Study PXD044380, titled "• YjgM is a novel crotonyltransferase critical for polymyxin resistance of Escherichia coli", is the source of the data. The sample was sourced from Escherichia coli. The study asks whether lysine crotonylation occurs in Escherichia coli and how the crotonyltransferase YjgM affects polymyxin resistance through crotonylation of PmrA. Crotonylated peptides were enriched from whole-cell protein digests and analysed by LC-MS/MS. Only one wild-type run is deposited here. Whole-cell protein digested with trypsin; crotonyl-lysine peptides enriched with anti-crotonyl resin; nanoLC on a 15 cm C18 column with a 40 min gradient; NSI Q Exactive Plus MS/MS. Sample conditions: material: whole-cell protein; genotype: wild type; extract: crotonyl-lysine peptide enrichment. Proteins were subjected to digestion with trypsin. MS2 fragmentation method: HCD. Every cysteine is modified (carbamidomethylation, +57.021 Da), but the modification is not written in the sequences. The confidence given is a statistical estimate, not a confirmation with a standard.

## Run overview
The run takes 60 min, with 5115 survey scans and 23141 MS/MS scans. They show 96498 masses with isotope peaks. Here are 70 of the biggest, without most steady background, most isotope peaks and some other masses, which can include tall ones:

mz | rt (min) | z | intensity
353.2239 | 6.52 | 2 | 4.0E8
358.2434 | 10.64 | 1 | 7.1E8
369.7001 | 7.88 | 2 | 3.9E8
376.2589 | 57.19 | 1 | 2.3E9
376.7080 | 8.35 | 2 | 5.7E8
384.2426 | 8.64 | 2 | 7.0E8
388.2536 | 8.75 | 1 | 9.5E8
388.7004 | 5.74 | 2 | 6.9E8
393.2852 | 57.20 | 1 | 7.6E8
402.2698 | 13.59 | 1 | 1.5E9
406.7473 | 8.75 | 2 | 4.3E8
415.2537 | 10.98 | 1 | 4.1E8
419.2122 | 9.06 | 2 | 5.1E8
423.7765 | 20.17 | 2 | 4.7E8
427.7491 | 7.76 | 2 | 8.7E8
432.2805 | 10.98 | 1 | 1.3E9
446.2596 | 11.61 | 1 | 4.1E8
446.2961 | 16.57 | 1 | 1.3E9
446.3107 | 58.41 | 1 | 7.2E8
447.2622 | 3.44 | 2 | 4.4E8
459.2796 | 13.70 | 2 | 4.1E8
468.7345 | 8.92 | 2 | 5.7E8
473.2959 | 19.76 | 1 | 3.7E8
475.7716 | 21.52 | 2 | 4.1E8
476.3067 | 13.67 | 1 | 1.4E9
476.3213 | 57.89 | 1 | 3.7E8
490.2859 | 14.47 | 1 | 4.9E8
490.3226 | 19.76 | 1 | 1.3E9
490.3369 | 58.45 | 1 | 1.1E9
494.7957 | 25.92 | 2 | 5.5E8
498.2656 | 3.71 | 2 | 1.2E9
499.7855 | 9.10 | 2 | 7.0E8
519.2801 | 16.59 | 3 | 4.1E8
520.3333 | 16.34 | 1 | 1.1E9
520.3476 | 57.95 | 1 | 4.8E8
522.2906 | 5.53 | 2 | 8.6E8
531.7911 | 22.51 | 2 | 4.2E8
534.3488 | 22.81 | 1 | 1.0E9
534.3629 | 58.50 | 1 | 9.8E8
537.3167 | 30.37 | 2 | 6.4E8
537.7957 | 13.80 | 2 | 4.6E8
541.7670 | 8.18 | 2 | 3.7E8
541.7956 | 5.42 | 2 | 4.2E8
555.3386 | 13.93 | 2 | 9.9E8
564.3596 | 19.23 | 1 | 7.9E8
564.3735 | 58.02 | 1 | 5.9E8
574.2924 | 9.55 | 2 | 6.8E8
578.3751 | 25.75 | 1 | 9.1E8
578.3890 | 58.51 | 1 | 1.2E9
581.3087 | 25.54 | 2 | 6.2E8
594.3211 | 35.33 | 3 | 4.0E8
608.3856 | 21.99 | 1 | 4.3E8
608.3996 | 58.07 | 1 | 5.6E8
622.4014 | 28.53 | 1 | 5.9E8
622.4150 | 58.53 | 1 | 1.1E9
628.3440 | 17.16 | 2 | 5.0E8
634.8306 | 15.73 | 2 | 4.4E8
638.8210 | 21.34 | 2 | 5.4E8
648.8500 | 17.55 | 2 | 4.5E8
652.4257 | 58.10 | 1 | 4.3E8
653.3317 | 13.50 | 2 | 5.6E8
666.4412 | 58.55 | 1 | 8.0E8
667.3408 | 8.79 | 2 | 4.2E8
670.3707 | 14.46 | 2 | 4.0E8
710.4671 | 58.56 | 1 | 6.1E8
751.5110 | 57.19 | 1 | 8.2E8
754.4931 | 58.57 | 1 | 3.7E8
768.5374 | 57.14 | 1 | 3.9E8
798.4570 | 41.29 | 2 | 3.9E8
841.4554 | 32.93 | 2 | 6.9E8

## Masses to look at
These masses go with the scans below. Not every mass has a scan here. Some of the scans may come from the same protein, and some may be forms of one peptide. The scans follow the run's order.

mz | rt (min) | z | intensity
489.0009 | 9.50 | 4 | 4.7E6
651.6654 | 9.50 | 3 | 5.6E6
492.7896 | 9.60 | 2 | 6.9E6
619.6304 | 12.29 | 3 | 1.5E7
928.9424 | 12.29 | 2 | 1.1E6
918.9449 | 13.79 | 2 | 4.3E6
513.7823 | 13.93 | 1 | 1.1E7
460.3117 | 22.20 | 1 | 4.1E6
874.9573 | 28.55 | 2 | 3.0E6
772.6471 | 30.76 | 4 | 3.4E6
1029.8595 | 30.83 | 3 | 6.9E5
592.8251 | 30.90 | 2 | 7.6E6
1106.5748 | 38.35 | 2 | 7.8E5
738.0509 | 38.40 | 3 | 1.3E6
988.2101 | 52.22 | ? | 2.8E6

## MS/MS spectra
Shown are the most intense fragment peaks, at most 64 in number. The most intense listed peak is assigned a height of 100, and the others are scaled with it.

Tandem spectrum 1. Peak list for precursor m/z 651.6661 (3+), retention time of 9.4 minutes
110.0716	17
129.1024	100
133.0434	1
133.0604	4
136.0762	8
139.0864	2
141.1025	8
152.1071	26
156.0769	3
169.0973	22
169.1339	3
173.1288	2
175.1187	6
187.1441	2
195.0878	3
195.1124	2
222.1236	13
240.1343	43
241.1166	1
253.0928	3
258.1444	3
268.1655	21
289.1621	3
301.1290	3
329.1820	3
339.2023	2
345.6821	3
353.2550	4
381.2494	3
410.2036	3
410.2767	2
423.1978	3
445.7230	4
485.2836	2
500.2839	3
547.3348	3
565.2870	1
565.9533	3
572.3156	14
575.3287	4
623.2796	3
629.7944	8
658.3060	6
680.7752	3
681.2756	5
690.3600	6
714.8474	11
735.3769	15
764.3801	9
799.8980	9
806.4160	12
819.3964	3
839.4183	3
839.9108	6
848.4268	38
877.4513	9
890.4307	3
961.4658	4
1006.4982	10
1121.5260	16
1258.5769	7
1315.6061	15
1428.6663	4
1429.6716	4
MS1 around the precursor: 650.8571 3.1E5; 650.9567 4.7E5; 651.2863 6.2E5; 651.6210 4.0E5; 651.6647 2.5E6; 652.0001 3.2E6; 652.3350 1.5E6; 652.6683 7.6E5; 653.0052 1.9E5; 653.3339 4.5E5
Proposed peptide: EKPAVLGHDEAAYSK[Crotonyl]NR (confidence 0.99)
Source protein: Peptidoglycan-associated lipoprotein (pal, P0A913)
Fragment assignments: b2-H2O+ (240.1343), y15++ (848.4268), b3-H2O++ (169.0973), PAV internal (268.1655), immonium H (110.0716), y9+ (1121.5260), y11+ (1315.6061), y5+ (735.3769), y4+ (572.3156), y6+ (806.4160), y12++ (714.8474), y8+ (1006.4982), y14++ (799.8980), y7+ (877.4513), y13++ (764.3801), y10++ (629.7944), immonium Y (136.0762), y10+ (1258.5769), y1+ (175.1187), y15-NH3++ (839.9108), y11++ (658.3060), PAVLGH internal (575.3287), b2+ (258.1444), y2+ (289.1621), y15+++ (565.9533), PAVL internal (381.2494), GH internal (195.0878), y15-H2O++ (839.4183), LGHD internal (423.1978), HD internal (253.0928), y3+ (485.2836), b7-H2O++ (339.2023), b2-NH3+ (241.1166), b11-H2O++ (565.2870)

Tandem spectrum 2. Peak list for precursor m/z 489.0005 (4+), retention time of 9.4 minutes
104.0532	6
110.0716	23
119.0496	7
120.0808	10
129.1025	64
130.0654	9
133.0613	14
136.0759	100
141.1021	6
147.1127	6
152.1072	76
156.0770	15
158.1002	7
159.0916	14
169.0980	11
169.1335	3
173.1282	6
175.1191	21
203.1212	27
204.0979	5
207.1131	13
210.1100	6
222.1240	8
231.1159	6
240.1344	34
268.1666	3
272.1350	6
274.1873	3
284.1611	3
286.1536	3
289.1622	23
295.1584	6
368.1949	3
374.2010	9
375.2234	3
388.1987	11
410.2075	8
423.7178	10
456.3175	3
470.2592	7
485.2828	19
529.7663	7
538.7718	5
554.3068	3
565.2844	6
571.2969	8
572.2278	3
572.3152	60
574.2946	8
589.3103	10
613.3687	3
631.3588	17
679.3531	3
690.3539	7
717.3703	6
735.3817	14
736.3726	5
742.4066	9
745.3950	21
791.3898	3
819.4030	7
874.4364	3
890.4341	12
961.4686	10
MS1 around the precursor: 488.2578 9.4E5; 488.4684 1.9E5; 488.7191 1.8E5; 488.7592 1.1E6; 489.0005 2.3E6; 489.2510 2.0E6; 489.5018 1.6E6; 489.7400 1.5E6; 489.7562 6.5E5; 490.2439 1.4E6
The same neutral mass as scan 1, in a different charge state and at about the same time. The peaks in common include scan 1's y1+, y2+, y3+, y4+ and y5+.
Proposed peptide: EKPAVLGHDEAAYSK[Crotonyl]NR (confidence 0.90)
Source protein: Peptidoglycan-associated lipoprotein (pal, P0A913)
Fragment assignments: immonium Y (136.0759), y4+ (572.3152), b2-H2O+ (240.1344), y2+ (289.1622), immonium H (110.0716), y1+ (175.1191), y3+ (485.2828), y5+ (735.3817), b3-H2O++ (169.0980), b11++ (574.2946), b10-H2O++ (529.7663), b11-H2O++ (565.2844), y5-H2O+ (717.3703), y2-NH3+ (272.1350), b10++ (538.7718), PAV internal (268.1666), y5++ (368.1949), y14-NH3++ (791.3898), SK[Crotonyl] internal (284.1611), y4-H2O+ (554.3068)

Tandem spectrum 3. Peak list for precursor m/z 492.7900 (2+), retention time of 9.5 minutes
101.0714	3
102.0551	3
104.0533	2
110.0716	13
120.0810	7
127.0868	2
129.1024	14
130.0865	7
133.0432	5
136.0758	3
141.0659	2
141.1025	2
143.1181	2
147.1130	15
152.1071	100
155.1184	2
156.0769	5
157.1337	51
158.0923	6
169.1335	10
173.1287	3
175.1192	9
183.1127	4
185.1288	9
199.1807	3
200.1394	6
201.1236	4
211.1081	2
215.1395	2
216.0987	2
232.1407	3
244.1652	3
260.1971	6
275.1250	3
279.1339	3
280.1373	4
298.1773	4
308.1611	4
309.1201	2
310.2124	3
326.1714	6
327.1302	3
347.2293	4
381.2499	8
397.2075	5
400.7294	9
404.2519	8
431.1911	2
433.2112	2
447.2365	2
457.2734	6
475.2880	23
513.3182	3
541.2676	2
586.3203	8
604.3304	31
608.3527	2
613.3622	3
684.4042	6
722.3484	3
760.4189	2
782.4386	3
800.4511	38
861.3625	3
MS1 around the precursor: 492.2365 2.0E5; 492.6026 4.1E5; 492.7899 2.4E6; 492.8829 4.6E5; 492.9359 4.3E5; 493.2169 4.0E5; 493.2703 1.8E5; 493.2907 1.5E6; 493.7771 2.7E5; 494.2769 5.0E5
Proposed peptide: ALK[Crotonyl]EAGSLK (confidence 0.99)
Source protein: Alpha-ketoglutarate permease (kgtP, P0AEX3)
Fragment assignments: a2+ (157.1337), y7+ (800.4511), y6+ (604.3304), y5+ (475.2880), y1+ (147.1130), y1-H2O+ (129.1024), y7++ (400.7294), b2+ (185.1288), y4+ (404.2519), b3+ (381.2499), y6-H2O+ (586.3203), y1-NH3+ (130.0865), K[Crotonyl]E internal (326.1714), y8++ (457.2734), y2+ (260.1971), K[Crotonyl]EA internal (397.2075), K[Crotonyl]E-CO internal (298.1773), K[Crotonyl]E-H2O internal (308.1611), y3+ (347.2293), SL internal (201.1236), SL-H2O internal (183.1127), LK[Crotonyl] internal (310.2124), immonium E (102.0551), SL-CO internal (173.1287), y7-H2O+ (782.4386), AGS internal (216.0987)

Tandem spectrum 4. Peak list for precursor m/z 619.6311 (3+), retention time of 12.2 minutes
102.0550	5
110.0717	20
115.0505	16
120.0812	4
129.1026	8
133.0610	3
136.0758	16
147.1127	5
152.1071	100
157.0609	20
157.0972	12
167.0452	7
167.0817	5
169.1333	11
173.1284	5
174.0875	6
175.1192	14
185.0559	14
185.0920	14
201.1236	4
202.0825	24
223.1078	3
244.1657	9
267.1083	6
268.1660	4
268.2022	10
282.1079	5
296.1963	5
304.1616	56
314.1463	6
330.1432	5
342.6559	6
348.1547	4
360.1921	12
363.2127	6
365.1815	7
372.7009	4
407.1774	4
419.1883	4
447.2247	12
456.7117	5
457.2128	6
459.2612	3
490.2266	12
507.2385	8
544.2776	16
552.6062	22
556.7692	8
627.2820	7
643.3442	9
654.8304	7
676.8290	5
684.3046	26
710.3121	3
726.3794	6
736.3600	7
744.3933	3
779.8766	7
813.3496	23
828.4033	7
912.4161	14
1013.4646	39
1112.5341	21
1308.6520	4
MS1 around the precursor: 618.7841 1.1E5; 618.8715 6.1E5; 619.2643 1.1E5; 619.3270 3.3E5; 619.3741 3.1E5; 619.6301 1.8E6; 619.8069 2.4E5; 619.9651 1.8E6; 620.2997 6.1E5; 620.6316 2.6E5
Proposed peptide: SNPSYK[Crotonyl]VTVEGHADER (confidence 0.99)
Source protein: Peptidoglycan-associated lipoprotein (pal, P0A913)
Fragment assignments: y2+ (304.1616), y9+ (1013.4646), y6+ (684.3046), b2+ (202.0825), y7+ (813.3496), y14+++ (552.6062), y10+ (1112.5341), immonium H (110.0717), immonium Y (136.0758), PSYK[Crotonyl] internal (544.2776), PS internal (185.0920), b2-NH3+ (185.0559), y1+ (175.1192), y8+ (912.4161), SYK[Crotonyl] internal (447.2247), PS-CO internal (157.0972), YK[Crotonyl] internal (360.1921), y4+ (490.2266), K[Crotonyl]V-CO internal (268.2022), PSYK[Crotonyl]V internal (643.3442), y9++ (507.2385), y10++ (556.7692), y14++ (828.4033), y5+ (627.2820), y11++ (654.8304), y13++ (779.8766), y12++ (736.3600), y6++ (342.6559), a2+ (174.0875), y8++ iso1 (457.2128), y5++ (314.1463), PSY-H2O internal (330.1432), y8++ (456.7117), VT-CO internal (173.1284), PS-H2O internal (167.0817), immonium E (102.0550), K[Crotonyl]V internal (296.1963), b3-NH3+ (282.1079), y7++ (407.1774), y3+ (419.1883), PSY internal (348.1547), VT internal (201.1236), y11+ (1308.6520), YK[Crotonyl]V internal (459.2612), PSYK[Crotonyl]VT internal (744.3933)

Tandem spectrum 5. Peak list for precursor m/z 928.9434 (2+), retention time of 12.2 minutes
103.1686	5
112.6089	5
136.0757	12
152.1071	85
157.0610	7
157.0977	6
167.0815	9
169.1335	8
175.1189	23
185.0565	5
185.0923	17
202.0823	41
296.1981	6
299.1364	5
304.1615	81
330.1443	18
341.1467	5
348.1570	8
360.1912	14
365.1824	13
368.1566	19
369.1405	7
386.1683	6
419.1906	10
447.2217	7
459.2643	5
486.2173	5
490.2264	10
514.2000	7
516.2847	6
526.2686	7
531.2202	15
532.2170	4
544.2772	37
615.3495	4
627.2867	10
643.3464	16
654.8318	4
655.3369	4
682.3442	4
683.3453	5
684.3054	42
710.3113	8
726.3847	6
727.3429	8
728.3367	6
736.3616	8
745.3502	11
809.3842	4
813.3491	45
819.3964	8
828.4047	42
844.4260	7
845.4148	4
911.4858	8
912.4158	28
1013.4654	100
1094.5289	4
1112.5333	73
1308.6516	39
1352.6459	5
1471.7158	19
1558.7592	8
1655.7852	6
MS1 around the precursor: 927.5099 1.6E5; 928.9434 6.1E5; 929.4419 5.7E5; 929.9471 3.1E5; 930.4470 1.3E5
Same neutral mass as scan 4, at another charge and at about the same time. The peaks in common include that scan's y7+, y8+, y9+, y10+, y11+, y11++, y12++ and y14++.
Proposed peptide: SNPSYK[Crotonyl]VTVEGHADER (confidence 0.99)
Source protein: Peptidoglycan-associated lipoprotein (pal, P0A913)
Fragment assignments: y9+ (1013.4654), y2+ (304.1615), y10+ (1112.5333), y7+ (813.3491), y6+ (684.3054), y14++ (828.4047), b2+ (202.0823), y11+ (1308.6516), PSYK[Crotonyl] internal (544.2772), y8+ (912.4158), y1+ (175.1189), y12+ (1471.7158), b4-H2O+ (368.1566), PSY-H2O internal (330.1443), PS internal (185.0923), PSYK[Crotonyl]V internal (643.3464), b5-H2O+ (531.2202), YK[Crotonyl] internal (360.1912), immonium Y (136.0757), b6+ (745.3502), y3+ (419.1906), y5+ (627.2867), y4+ (490.2264), PS-H2O internal (167.0815), PSY internal (348.1570), y13+ (1558.7592), y14-H2O++ (819.3964), y12++ (736.3616), b6-H2O+ (727.3429), SYK[Crotonyl] internal (447.2217), b4-NH3+ (369.1405), b7+ (844.4260), b4+ (386.1683), PS-CO internal (157.0977), K[Crotonyl]V internal (296.1981), b2-NH3+ (185.0565), b3+ (299.1364), y11++ iso1 (655.3369), y10-H2O+ (1094.5289), y11++ (654.8318)

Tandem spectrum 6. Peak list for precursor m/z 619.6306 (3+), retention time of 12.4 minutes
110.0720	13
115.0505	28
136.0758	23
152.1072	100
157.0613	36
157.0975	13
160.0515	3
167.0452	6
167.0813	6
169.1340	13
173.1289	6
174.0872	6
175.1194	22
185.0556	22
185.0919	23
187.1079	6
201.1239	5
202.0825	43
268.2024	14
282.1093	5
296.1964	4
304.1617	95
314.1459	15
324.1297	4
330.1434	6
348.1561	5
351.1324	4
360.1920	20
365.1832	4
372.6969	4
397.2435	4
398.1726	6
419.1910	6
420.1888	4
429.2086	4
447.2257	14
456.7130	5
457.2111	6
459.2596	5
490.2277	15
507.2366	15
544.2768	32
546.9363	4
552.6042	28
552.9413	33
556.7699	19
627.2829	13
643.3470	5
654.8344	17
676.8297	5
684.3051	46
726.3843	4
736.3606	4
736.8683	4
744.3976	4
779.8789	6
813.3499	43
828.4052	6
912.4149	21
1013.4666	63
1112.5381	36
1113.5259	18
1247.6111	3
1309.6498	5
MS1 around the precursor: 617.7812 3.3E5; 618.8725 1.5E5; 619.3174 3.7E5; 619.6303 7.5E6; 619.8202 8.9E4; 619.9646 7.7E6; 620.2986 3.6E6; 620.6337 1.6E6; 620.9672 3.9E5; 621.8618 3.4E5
The same precursor as scan 4 and at about the same time. Recurring here: that scan's y9++, y10+, y10++, y11++, y12++, y13++, y14++ and y14+++.
Proposed peptide: SNPSYK[Crotonyl]VTVEGHADER (confidence 0.99)
Source protein: Peptidoglycan-associated lipoprotein (pal, P0A913)
Fragment assignments: y2+ (304.1617), y9+ (1013.4666), y6+ (684.3051), y7+ (813.3499), b2+ (202.0825), y10+ (1112.5381), y14+++ iso1 (552.9413), PSYK[Crotonyl] internal (544.2768), y14+++ (552.6042), PS internal (185.0919), immonium Y (136.0758), y1+ (175.1194), b2-NH3+ (185.0556), y8+ (912.4149), YK[Crotonyl] internal (360.1920), y10++ (556.7699), y11++ (654.8344), y4+ (490.2277), y9++ (507.2366), y5++ (314.1459), SYK[Crotonyl] internal (447.2257), K[Crotonyl]V-CO internal (268.2024), y5+ (627.2829), PS-CO internal (157.0975), immonium H (110.0720), a2+ (174.0872), y7-H2O++ (398.1726), y13++ (779.8789), y14++ (828.4052), PS-H2O internal (167.0813), y3+ (419.1910), VT-CO internal (173.1289), PSY-H2O internal (330.1434), PSY internal (348.1561), PSYK[Crotonyl]V internal (643.3470), VT internal (201.1239), YK[Crotonyl]V internal (459.2596), y8++ (456.7130), b3-NH3+ (282.1093), K[Crotonyl]V internal (296.1964), K[Crotonyl]VT internal (397.2435), EGH internal (324.1297), y12++ iso1 (736.8683), PSYK[Crotonyl]VT internal (744.3976), y12++ (736.3606)

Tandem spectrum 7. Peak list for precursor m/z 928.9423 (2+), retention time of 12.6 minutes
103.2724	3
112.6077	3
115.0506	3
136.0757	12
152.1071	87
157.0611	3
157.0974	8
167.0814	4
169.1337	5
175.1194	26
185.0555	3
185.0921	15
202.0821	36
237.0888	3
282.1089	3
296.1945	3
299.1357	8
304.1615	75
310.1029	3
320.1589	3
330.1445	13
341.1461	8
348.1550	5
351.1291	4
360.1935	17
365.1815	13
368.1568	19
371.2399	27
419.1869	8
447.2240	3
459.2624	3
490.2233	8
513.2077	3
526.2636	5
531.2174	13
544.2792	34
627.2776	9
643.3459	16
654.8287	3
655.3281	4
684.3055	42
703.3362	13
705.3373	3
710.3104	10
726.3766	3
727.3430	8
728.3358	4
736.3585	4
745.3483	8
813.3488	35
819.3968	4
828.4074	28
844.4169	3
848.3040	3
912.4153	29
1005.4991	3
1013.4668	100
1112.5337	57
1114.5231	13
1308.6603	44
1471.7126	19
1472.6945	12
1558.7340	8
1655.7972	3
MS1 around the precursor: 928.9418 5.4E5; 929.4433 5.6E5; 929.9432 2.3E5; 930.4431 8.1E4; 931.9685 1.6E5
The same neutral mass as scan 6, at another charge and at about the same time. The peaks in common include scan 6's y6+, y7+, y8+, y9+, y10+, y11++, y12++ and y14++.
Proposed peptide: SNPSYK[Crotonyl]VTVEGHADER (confidence 0.99)
Source protein: Peptidoglycan-associated lipoprotein (pal, P0A913)
Fragment assignments: y9+ (1013.4668), y2+ (304.1615), y10+ (1112.5337), y11+ (1308.6603), y6+ (684.3055), b2+ (202.0821), y7+ (813.3488), PSYK[Crotonyl] internal (544.2792), y8+ (912.4153), y14++ (828.4074), y1+ (175.1194), y12+ (1471.7126), b4-H2O+ (368.1568), YK[Crotonyl] internal (360.1935), PSYK[Crotonyl]V internal (643.3459), PS internal (185.0921), PSY-H2O internal (330.1445), b5-H2O+ (531.2174), immonium Y (136.0757), y5+ (627.2776), y13+ (1558.7340), b6-H2O+ (727.3430), b6+ (745.3483), y4+ (490.2233), b3+ (299.1357), y3+ (419.1869), PS-CO internal (157.0974), PSY internal (348.1550), y12++ (736.3585), y11++ iso1 (655.3281), PS-H2O internal (167.0814), y14-H2O++ (819.3968), b7+ (844.4169), b2-NH3+ (185.0555), YK[Crotonyl]V internal (459.2624), y14+ (1655.7972), b3-NH3+ (282.1089), K[Crotonyl]V internal (296.1945), SYK[Crotonyl] internal (447.2240), y11++ (654.8287)

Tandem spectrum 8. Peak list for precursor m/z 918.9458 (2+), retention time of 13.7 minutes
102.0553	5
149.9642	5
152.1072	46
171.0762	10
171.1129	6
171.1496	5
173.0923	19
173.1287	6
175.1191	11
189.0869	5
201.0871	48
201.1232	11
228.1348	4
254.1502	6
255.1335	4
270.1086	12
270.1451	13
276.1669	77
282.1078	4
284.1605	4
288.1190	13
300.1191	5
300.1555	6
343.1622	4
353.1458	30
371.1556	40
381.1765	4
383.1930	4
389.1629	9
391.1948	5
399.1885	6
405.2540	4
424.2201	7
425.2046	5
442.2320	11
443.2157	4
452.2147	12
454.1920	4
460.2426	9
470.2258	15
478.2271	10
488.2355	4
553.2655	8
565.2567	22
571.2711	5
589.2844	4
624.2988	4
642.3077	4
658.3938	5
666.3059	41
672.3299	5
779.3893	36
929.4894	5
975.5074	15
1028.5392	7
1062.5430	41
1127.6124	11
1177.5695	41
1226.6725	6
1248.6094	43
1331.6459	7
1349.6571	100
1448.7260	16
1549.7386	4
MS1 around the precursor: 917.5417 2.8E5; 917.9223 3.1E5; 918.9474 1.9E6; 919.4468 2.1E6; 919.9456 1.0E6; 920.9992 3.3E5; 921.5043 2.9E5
Proposed peptide: AESTVTADSK[Crotonyl]LTSSDTR (confidence 0.99)
Source protein: Alpha-ketoglutarate permease (kgtP, P0AEX3)
Fragment assignments: y12+ (1349.6571), y2+ (276.1669), b2+ (201.0871), y11+ (1248.6094), y10+ (1177.5695), y6+ (666.3059), y9+ (1062.5430), b4-H2O+ (371.1556), y7+ (779.3893), y5+ (565.2567), a2+ (173.0923), y13+ (1448.7260), y8+ (975.5074), b5-H2O+ (470.2258), b3+ (288.1190), b3-H2O+ (270.1086), TV internal (201.1232), y1+ (175.1191), ST-H2O internal (171.0762), y4+ (478.2271), a5+ (460.2426), b4+ (389.1629), y12-H2O+ (1331.6459), DSK[Crotonyl] internal (399.1885), TV-CO internal (173.1287), immonium E (102.0553), y3+ (391.1948), ST internal (189.0869), b6-H2O+ (571.2711), b5+ (488.2355), DSK[Crotonyl]-H2O internal (381.1765), b7-H2O+ (642.3077), b6+ (589.2844), SK[Crotonyl] internal (284.1605)

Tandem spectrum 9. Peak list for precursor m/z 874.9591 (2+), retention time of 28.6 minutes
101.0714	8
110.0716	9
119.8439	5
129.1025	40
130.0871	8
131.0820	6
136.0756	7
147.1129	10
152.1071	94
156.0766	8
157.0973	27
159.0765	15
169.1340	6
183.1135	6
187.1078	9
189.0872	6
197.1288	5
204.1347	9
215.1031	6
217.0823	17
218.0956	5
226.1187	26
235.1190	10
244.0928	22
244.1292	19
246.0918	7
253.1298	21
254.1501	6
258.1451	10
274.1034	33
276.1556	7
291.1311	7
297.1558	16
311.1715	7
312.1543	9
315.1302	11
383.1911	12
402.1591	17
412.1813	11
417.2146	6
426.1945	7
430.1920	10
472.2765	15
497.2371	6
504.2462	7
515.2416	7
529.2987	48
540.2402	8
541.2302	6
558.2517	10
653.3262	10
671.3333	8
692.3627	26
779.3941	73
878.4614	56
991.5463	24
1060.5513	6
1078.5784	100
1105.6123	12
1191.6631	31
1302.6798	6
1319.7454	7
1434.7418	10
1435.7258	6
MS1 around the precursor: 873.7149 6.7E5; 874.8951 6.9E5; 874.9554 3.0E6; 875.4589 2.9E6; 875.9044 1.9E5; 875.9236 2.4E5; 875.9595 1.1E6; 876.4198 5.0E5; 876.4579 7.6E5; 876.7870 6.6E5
Proposed peptide: GVSADQISIVSYGK[Crotonyl]EK (confidence 0.90)
Source protein: Peptidoglycan-associated lipoprotein (pal, P0A913)
Fragment assignments: y9+ (1078.5784), y6+ (779.3941), y7+ (878.4614), y4+ (529.2987), a2+ (129.1025), SAD internal (274.1034), y10+ (1191.6631), b2+ (157.0973), y5+ (692.3627), b3-H2O+ (226.1187), y8+ (991.5463), DQ internal (244.0928), b3+ (244.1292), SADQ internal (402.1591), b4-H2O+ (297.1558), SA internal (159.0765), y3+ (472.2765), GK[Crotonyl]E internal (383.1911), ADQ internal (315.1302), b5-H2O+ (412.1813), b7-H2O+ (653.3262), y12+ (1434.7418), b6+ (558.2517), y2-H2O+ (258.1451), b5+ (430.1920), y1+ (147.1129), VS internal (187.1078), b6-H2O+ (540.2402), y1-NH3+ (130.0871), b7+ (671.3333), immonium Q (101.0714), immonium Y (136.0756), SYGK[Crotonyl] internal (504.2462), y2+ (276.1556), GK[Crotonyl] internal (254.1501), b6-NH3+ (541.2302), SA-CO internal (131.0820), YGK[Crotonyl] internal (417.2146)

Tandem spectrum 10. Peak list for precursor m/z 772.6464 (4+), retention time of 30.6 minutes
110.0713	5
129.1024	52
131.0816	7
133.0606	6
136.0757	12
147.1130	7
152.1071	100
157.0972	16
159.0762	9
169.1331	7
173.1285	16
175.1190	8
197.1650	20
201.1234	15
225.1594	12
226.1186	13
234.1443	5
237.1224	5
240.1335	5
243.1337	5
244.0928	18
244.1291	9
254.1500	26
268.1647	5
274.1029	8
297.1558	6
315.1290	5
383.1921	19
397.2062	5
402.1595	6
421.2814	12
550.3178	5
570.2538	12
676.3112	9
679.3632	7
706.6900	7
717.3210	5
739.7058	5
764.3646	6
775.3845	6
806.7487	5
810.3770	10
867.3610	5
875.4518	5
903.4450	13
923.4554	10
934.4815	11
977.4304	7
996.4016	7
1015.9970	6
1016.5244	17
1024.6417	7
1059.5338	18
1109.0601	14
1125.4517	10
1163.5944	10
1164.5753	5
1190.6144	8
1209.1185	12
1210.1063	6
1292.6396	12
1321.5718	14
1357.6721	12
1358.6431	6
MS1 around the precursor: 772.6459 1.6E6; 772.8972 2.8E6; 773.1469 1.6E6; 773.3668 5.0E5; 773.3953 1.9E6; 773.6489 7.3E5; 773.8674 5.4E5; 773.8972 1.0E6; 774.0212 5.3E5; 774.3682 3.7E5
Against scan 9, the neutral mass is about 1338.65 Da heavier. The peaks in common include scan 9's b2+, b3+ and y1+.
Proposed peptide: GVSADQISIVSYGK[Crotonyl]EKPAVLGHDEAAYSK (confidence 0.55); or GVSADQISIVSYGKEK[Crotonyl]PAVLGHDEAAYSK (confidence 0.35)
Too few site-determining ions to place the modification firmly.
Source protein: Peptidoglycan-associated lipoprotein (pal, P0A913)
Fragment assignments, assuming the first: a2+ (129.1024), GK[Crotonyl]E internal (383.1921), y19++ (1059.5338), b2+ (157.0972), y20++ (1109.0601), b3-H2O+ (226.1186), y22++ (1209.1185), immonium Y (136.0757), y13+ (1357.6721), y17++ (934.4815), b3+ (244.1291), SAD internal (274.1029), y19+++ (706.6900), y9+ (977.4304), y1+ (147.1130), b4-H2O+ (297.1558), SADQ internal (402.1595), y18++ (1015.9970), y2+ (234.1443), ADQ internal (315.1290), immonium H (110.0713), y20+++ (739.7058), y3+ (397.2062), PAV internal (268.1647)

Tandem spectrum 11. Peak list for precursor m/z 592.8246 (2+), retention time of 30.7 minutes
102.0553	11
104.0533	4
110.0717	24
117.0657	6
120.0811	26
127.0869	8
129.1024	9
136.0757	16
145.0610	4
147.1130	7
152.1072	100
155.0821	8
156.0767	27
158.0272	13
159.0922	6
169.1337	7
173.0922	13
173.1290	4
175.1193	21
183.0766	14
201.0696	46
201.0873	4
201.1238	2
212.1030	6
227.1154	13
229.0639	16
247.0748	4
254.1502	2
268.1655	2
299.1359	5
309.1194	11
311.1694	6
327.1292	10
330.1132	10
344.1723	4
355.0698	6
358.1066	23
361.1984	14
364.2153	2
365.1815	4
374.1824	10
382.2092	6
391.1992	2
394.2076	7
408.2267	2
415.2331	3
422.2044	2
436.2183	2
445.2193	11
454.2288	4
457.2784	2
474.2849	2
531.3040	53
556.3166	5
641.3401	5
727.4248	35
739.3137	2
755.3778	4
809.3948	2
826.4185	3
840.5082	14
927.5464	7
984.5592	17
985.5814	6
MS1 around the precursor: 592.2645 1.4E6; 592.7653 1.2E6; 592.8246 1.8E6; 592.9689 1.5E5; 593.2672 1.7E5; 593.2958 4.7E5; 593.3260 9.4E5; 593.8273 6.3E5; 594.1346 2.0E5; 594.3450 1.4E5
Proposed peptide: EAGSLK[Crotonyl]GLWR (confidence 0.99)
Source protein: Alpha-ketoglutarate permease (kgtP, P0AEX3)
Fragment assignments: y4+ (531.3040), y5+ (727.4248), y1+ (175.1193), y8+ (984.5592), y6+ (840.5082), y2+ (361.1984), b2-H2O+ (183.0766), a2+ (173.0922), a1+ (102.0553), b4-H2O+ (327.1292), y7+ (927.5464), immonium W (159.0922), y2-NH3+ (344.1723), b2+ (201.0873), y3+ (474.2849), y5++ (364.2153)

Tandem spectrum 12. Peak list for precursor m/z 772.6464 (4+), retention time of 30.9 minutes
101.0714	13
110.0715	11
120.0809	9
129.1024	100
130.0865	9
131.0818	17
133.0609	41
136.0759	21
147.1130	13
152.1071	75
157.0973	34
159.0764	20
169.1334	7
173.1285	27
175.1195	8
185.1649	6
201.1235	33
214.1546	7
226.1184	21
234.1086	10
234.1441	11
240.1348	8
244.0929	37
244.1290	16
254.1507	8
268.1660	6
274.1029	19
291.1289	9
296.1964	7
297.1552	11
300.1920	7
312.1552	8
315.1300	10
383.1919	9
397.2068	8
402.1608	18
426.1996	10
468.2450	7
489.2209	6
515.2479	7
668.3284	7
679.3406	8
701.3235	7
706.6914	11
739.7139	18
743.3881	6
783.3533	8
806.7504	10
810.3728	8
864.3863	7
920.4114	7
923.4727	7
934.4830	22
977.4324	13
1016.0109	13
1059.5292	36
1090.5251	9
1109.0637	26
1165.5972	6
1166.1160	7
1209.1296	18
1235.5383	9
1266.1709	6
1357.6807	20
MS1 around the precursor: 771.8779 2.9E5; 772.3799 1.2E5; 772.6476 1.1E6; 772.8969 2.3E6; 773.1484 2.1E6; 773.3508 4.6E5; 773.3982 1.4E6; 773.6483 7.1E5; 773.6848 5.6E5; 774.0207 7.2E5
Compared with scan 9, the neutral mass is about 1338.65 Da heavier. Shared peaks include scan 9's b2+, b3+ and y1+.
Proposed peptide: GVSADQISIVSYGK[Crotonyl]EKPAVLGHDEAAYSK (confidence 0.95); or GVSADQISIVSYGKEK[Crotonyl]PAVLGHDEAAYSK (confidence 0.05)
Too few site-determining ions to place the modification firmly.
Source protein: Peptidoglycan-associated lipoprotein (pal, P0A913)
Fragment assignments, assuming the first: a2+ (129.1024), DQ internal (244.0929), y19++ (1059.5292), b2+ (157.0973), IS internal (201.1235), IS-CO internal (173.1285), y20++ (1109.0637), y17++ (934.4830), b3-H2O+ (226.1184), immonium Y (136.0759), y13+ (1357.6807), SA internal (159.0764), SAD internal (274.1029), SADQ internal (402.1608), y22++ (1209.1296), y20+++ (739.7139), SA-CO internal (131.0818), b3+ (244.1290), y9+ (977.4324), y18++ (1016.0109), y1+ (147.1130), immonium Q (101.0714), immonium H (110.0715), b4-H2O+ (297.1552), y19+++ (706.6914), y2+ (234.1441), ADQ internal (315.1300), y1-NH3+ (130.0865), GK[Crotonyl]E internal (383.1919), y10+ (1090.5251), GK[Crotonyl] internal (254.1507), y7+ (783.3533), y13++ (679.3406), y3+ (397.2068), y6+ (668.3284), SIV internal (300.1920), y4+ (468.2450), y8+ (920.4114), y9++ (489.2209), PAV internal (268.1660), y21++ (1165.5972), y14++ (743.3881)

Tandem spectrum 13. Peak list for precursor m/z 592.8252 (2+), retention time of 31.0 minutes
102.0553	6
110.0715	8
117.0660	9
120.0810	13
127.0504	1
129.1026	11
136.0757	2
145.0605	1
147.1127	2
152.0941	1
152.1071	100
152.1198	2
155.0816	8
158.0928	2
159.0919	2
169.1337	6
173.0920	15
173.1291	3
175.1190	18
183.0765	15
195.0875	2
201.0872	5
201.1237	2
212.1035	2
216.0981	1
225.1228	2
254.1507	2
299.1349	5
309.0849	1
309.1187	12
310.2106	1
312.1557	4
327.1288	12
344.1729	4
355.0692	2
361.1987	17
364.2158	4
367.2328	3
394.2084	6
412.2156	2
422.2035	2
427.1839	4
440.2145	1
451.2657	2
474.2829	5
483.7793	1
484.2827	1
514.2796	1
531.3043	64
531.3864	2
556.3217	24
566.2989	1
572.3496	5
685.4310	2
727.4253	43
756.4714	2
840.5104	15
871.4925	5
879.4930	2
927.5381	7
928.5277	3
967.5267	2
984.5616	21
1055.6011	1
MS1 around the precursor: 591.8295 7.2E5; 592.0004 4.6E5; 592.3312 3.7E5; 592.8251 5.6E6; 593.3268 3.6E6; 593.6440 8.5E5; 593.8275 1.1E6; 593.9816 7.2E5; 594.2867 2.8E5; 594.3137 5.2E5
Same precursor as scan 11 and at about the same time. Recurring here: that scan's y2+, y3+, y4+, y5+, y5++, y6+, y7+ and y8+.
Proposed peptide: EAGSLK[Crotonyl]GLWR (confidence 0.99)
Source protein: Alpha-ketoglutarate permease (kgtP, P0AEX3)
Fragment assignments: y4+ (531.3043), y5+ (727.4253), y8+ (984.5616), y1+ (175.1190), y2+ (361.1987), a2+ (173.0920), y6+ (840.5104), b2-H2O+ (183.0765), b4-H2O+ (327.1288), GS-CO internal (117.0660), y7+ (927.5381), a1+ (102.0553), b2+ (201.0872), y3+ (474.2829), y5++ (364.2158), y2-NH3+ (344.1729), SL-CO internal (173.1291), LK[Crotonyl]G internal (367.2328), SL internal (201.1237), immonium W (159.0919), K[Crotonyl]G internal (254.1507), y1-NH3+ (158.0928), b5-H2O+ (440.2145), y4-NH3+ (514.2796), LK[Crotonyl] internal (310.2106), y8-H2O++ iso1 (484.2827), GS-H2O internal (127.0504), GS internal (145.0605), y9+ (1055.6011), y8-H2O++ (483.7793), AGS internal (216.0981)

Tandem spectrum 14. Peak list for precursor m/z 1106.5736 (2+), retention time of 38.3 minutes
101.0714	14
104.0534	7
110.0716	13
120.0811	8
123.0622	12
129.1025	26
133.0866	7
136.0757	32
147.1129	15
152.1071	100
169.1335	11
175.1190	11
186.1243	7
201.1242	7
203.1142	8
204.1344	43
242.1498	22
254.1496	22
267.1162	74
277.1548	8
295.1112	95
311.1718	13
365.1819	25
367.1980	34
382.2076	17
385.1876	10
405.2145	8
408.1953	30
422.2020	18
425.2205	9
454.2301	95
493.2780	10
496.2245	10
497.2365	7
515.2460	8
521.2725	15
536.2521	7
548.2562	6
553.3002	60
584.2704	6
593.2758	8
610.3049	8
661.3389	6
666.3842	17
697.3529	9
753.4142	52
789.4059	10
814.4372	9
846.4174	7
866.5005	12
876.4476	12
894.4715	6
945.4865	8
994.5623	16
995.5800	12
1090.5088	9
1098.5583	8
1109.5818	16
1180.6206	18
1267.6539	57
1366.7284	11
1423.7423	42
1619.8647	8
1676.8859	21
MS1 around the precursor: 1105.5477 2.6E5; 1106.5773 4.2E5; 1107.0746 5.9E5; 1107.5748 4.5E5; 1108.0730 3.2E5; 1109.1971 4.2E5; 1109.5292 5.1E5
Proposed peptide: MYLQGK[Crotonyl]GVSADQISIVSYGK (confidence 0.99)
Source protein: Peptidoglycan-associated lipoprotein (pal, P0A913)
Fragment assignments: y4+ (454.2301), b2+ (295.1112), a2+ (267.1162), y5+ (553.3002), y12+ (1267.6539), y7+ (753.4142), y2+ (204.1344), y14+ (1423.7423), y3+ (367.1980), immonium Y (136.0757), b3+ (408.1953), y1-H2O+ (129.1025), GK[Crotonyl] internal (254.1496), LQ internal (242.1498), y16+ (1676.8859), y11+ (1180.6206), QGK[Crotonyl] internal (382.2076), y6+ (666.3842), y9+ (994.5623), y10+ (1109.5818), y1+ (147.1129), immonium Q (101.0714), GK[Crotonyl]G internal (311.1718), y8+ (866.5005), y13+ (1366.7284), b5+ (593.2758), YLQ internal (405.2145), YL internal (277.1548), b8+ (945.4865), y15+ (1619.8647), b4+ (536.2521), b7+ (846.4174), y2-H2O+ (186.1243), IS internal (201.1242), immonium M (104.0534)

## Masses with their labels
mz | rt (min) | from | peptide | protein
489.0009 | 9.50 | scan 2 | EKPAVLGHDEAAYSK[Crotonyl]NR | pal
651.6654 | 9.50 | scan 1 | EKPAVLGHDEAAYSK[Crotonyl]NR | pal
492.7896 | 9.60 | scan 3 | ALK[Crotonyl]EAGSLK | kgtP
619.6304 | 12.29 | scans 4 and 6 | SNPSYK[Crotonyl]VTVEGHADER | pal
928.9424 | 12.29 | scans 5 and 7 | SNPSYK[Crotonyl]VTVEGHADER | pal
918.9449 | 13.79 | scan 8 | AESTVTADSK[Crotonyl]LTSSDTR | kgtP
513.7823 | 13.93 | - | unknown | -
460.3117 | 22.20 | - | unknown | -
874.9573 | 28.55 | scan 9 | GVSADQISIVSYGK[Crotonyl]EK | pal
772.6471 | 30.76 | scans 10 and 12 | GVSADQISIVSYGK[Crotonyl]EKPAVLGHDEAAYSK (site uncertain) | pal
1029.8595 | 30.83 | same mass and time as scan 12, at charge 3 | GVSADQISIVSYGK[Crotonyl]EKPAVLGHDEAAYSK (site uncertain) | pal
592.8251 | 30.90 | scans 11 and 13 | EAGSLK[Crotonyl]GLWR | kgtP
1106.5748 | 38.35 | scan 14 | MYLQGK[Crotonyl]GVSADQISIVSYGK | pal
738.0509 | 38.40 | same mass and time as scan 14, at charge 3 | MYLQGK[Crotonyl]GVSADQISIVSYGK | pal
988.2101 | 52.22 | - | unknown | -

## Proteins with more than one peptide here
- Scans 1, 2, 4, 5, 6, 7, 9, 10, 12 and 14: 5 peptides of Peptidoglycan-associated lipoprotein (pal, P0A913). These scans cover residues 97-112 and 131-167 of its 173 residues.
- Scans 3, 8, 11 and 13: 3 peptides of Alpha-ketoglutarate permease (kgtP, P0AEX3). These scans cover residues 2-18 and 228-240 of its 432 residues.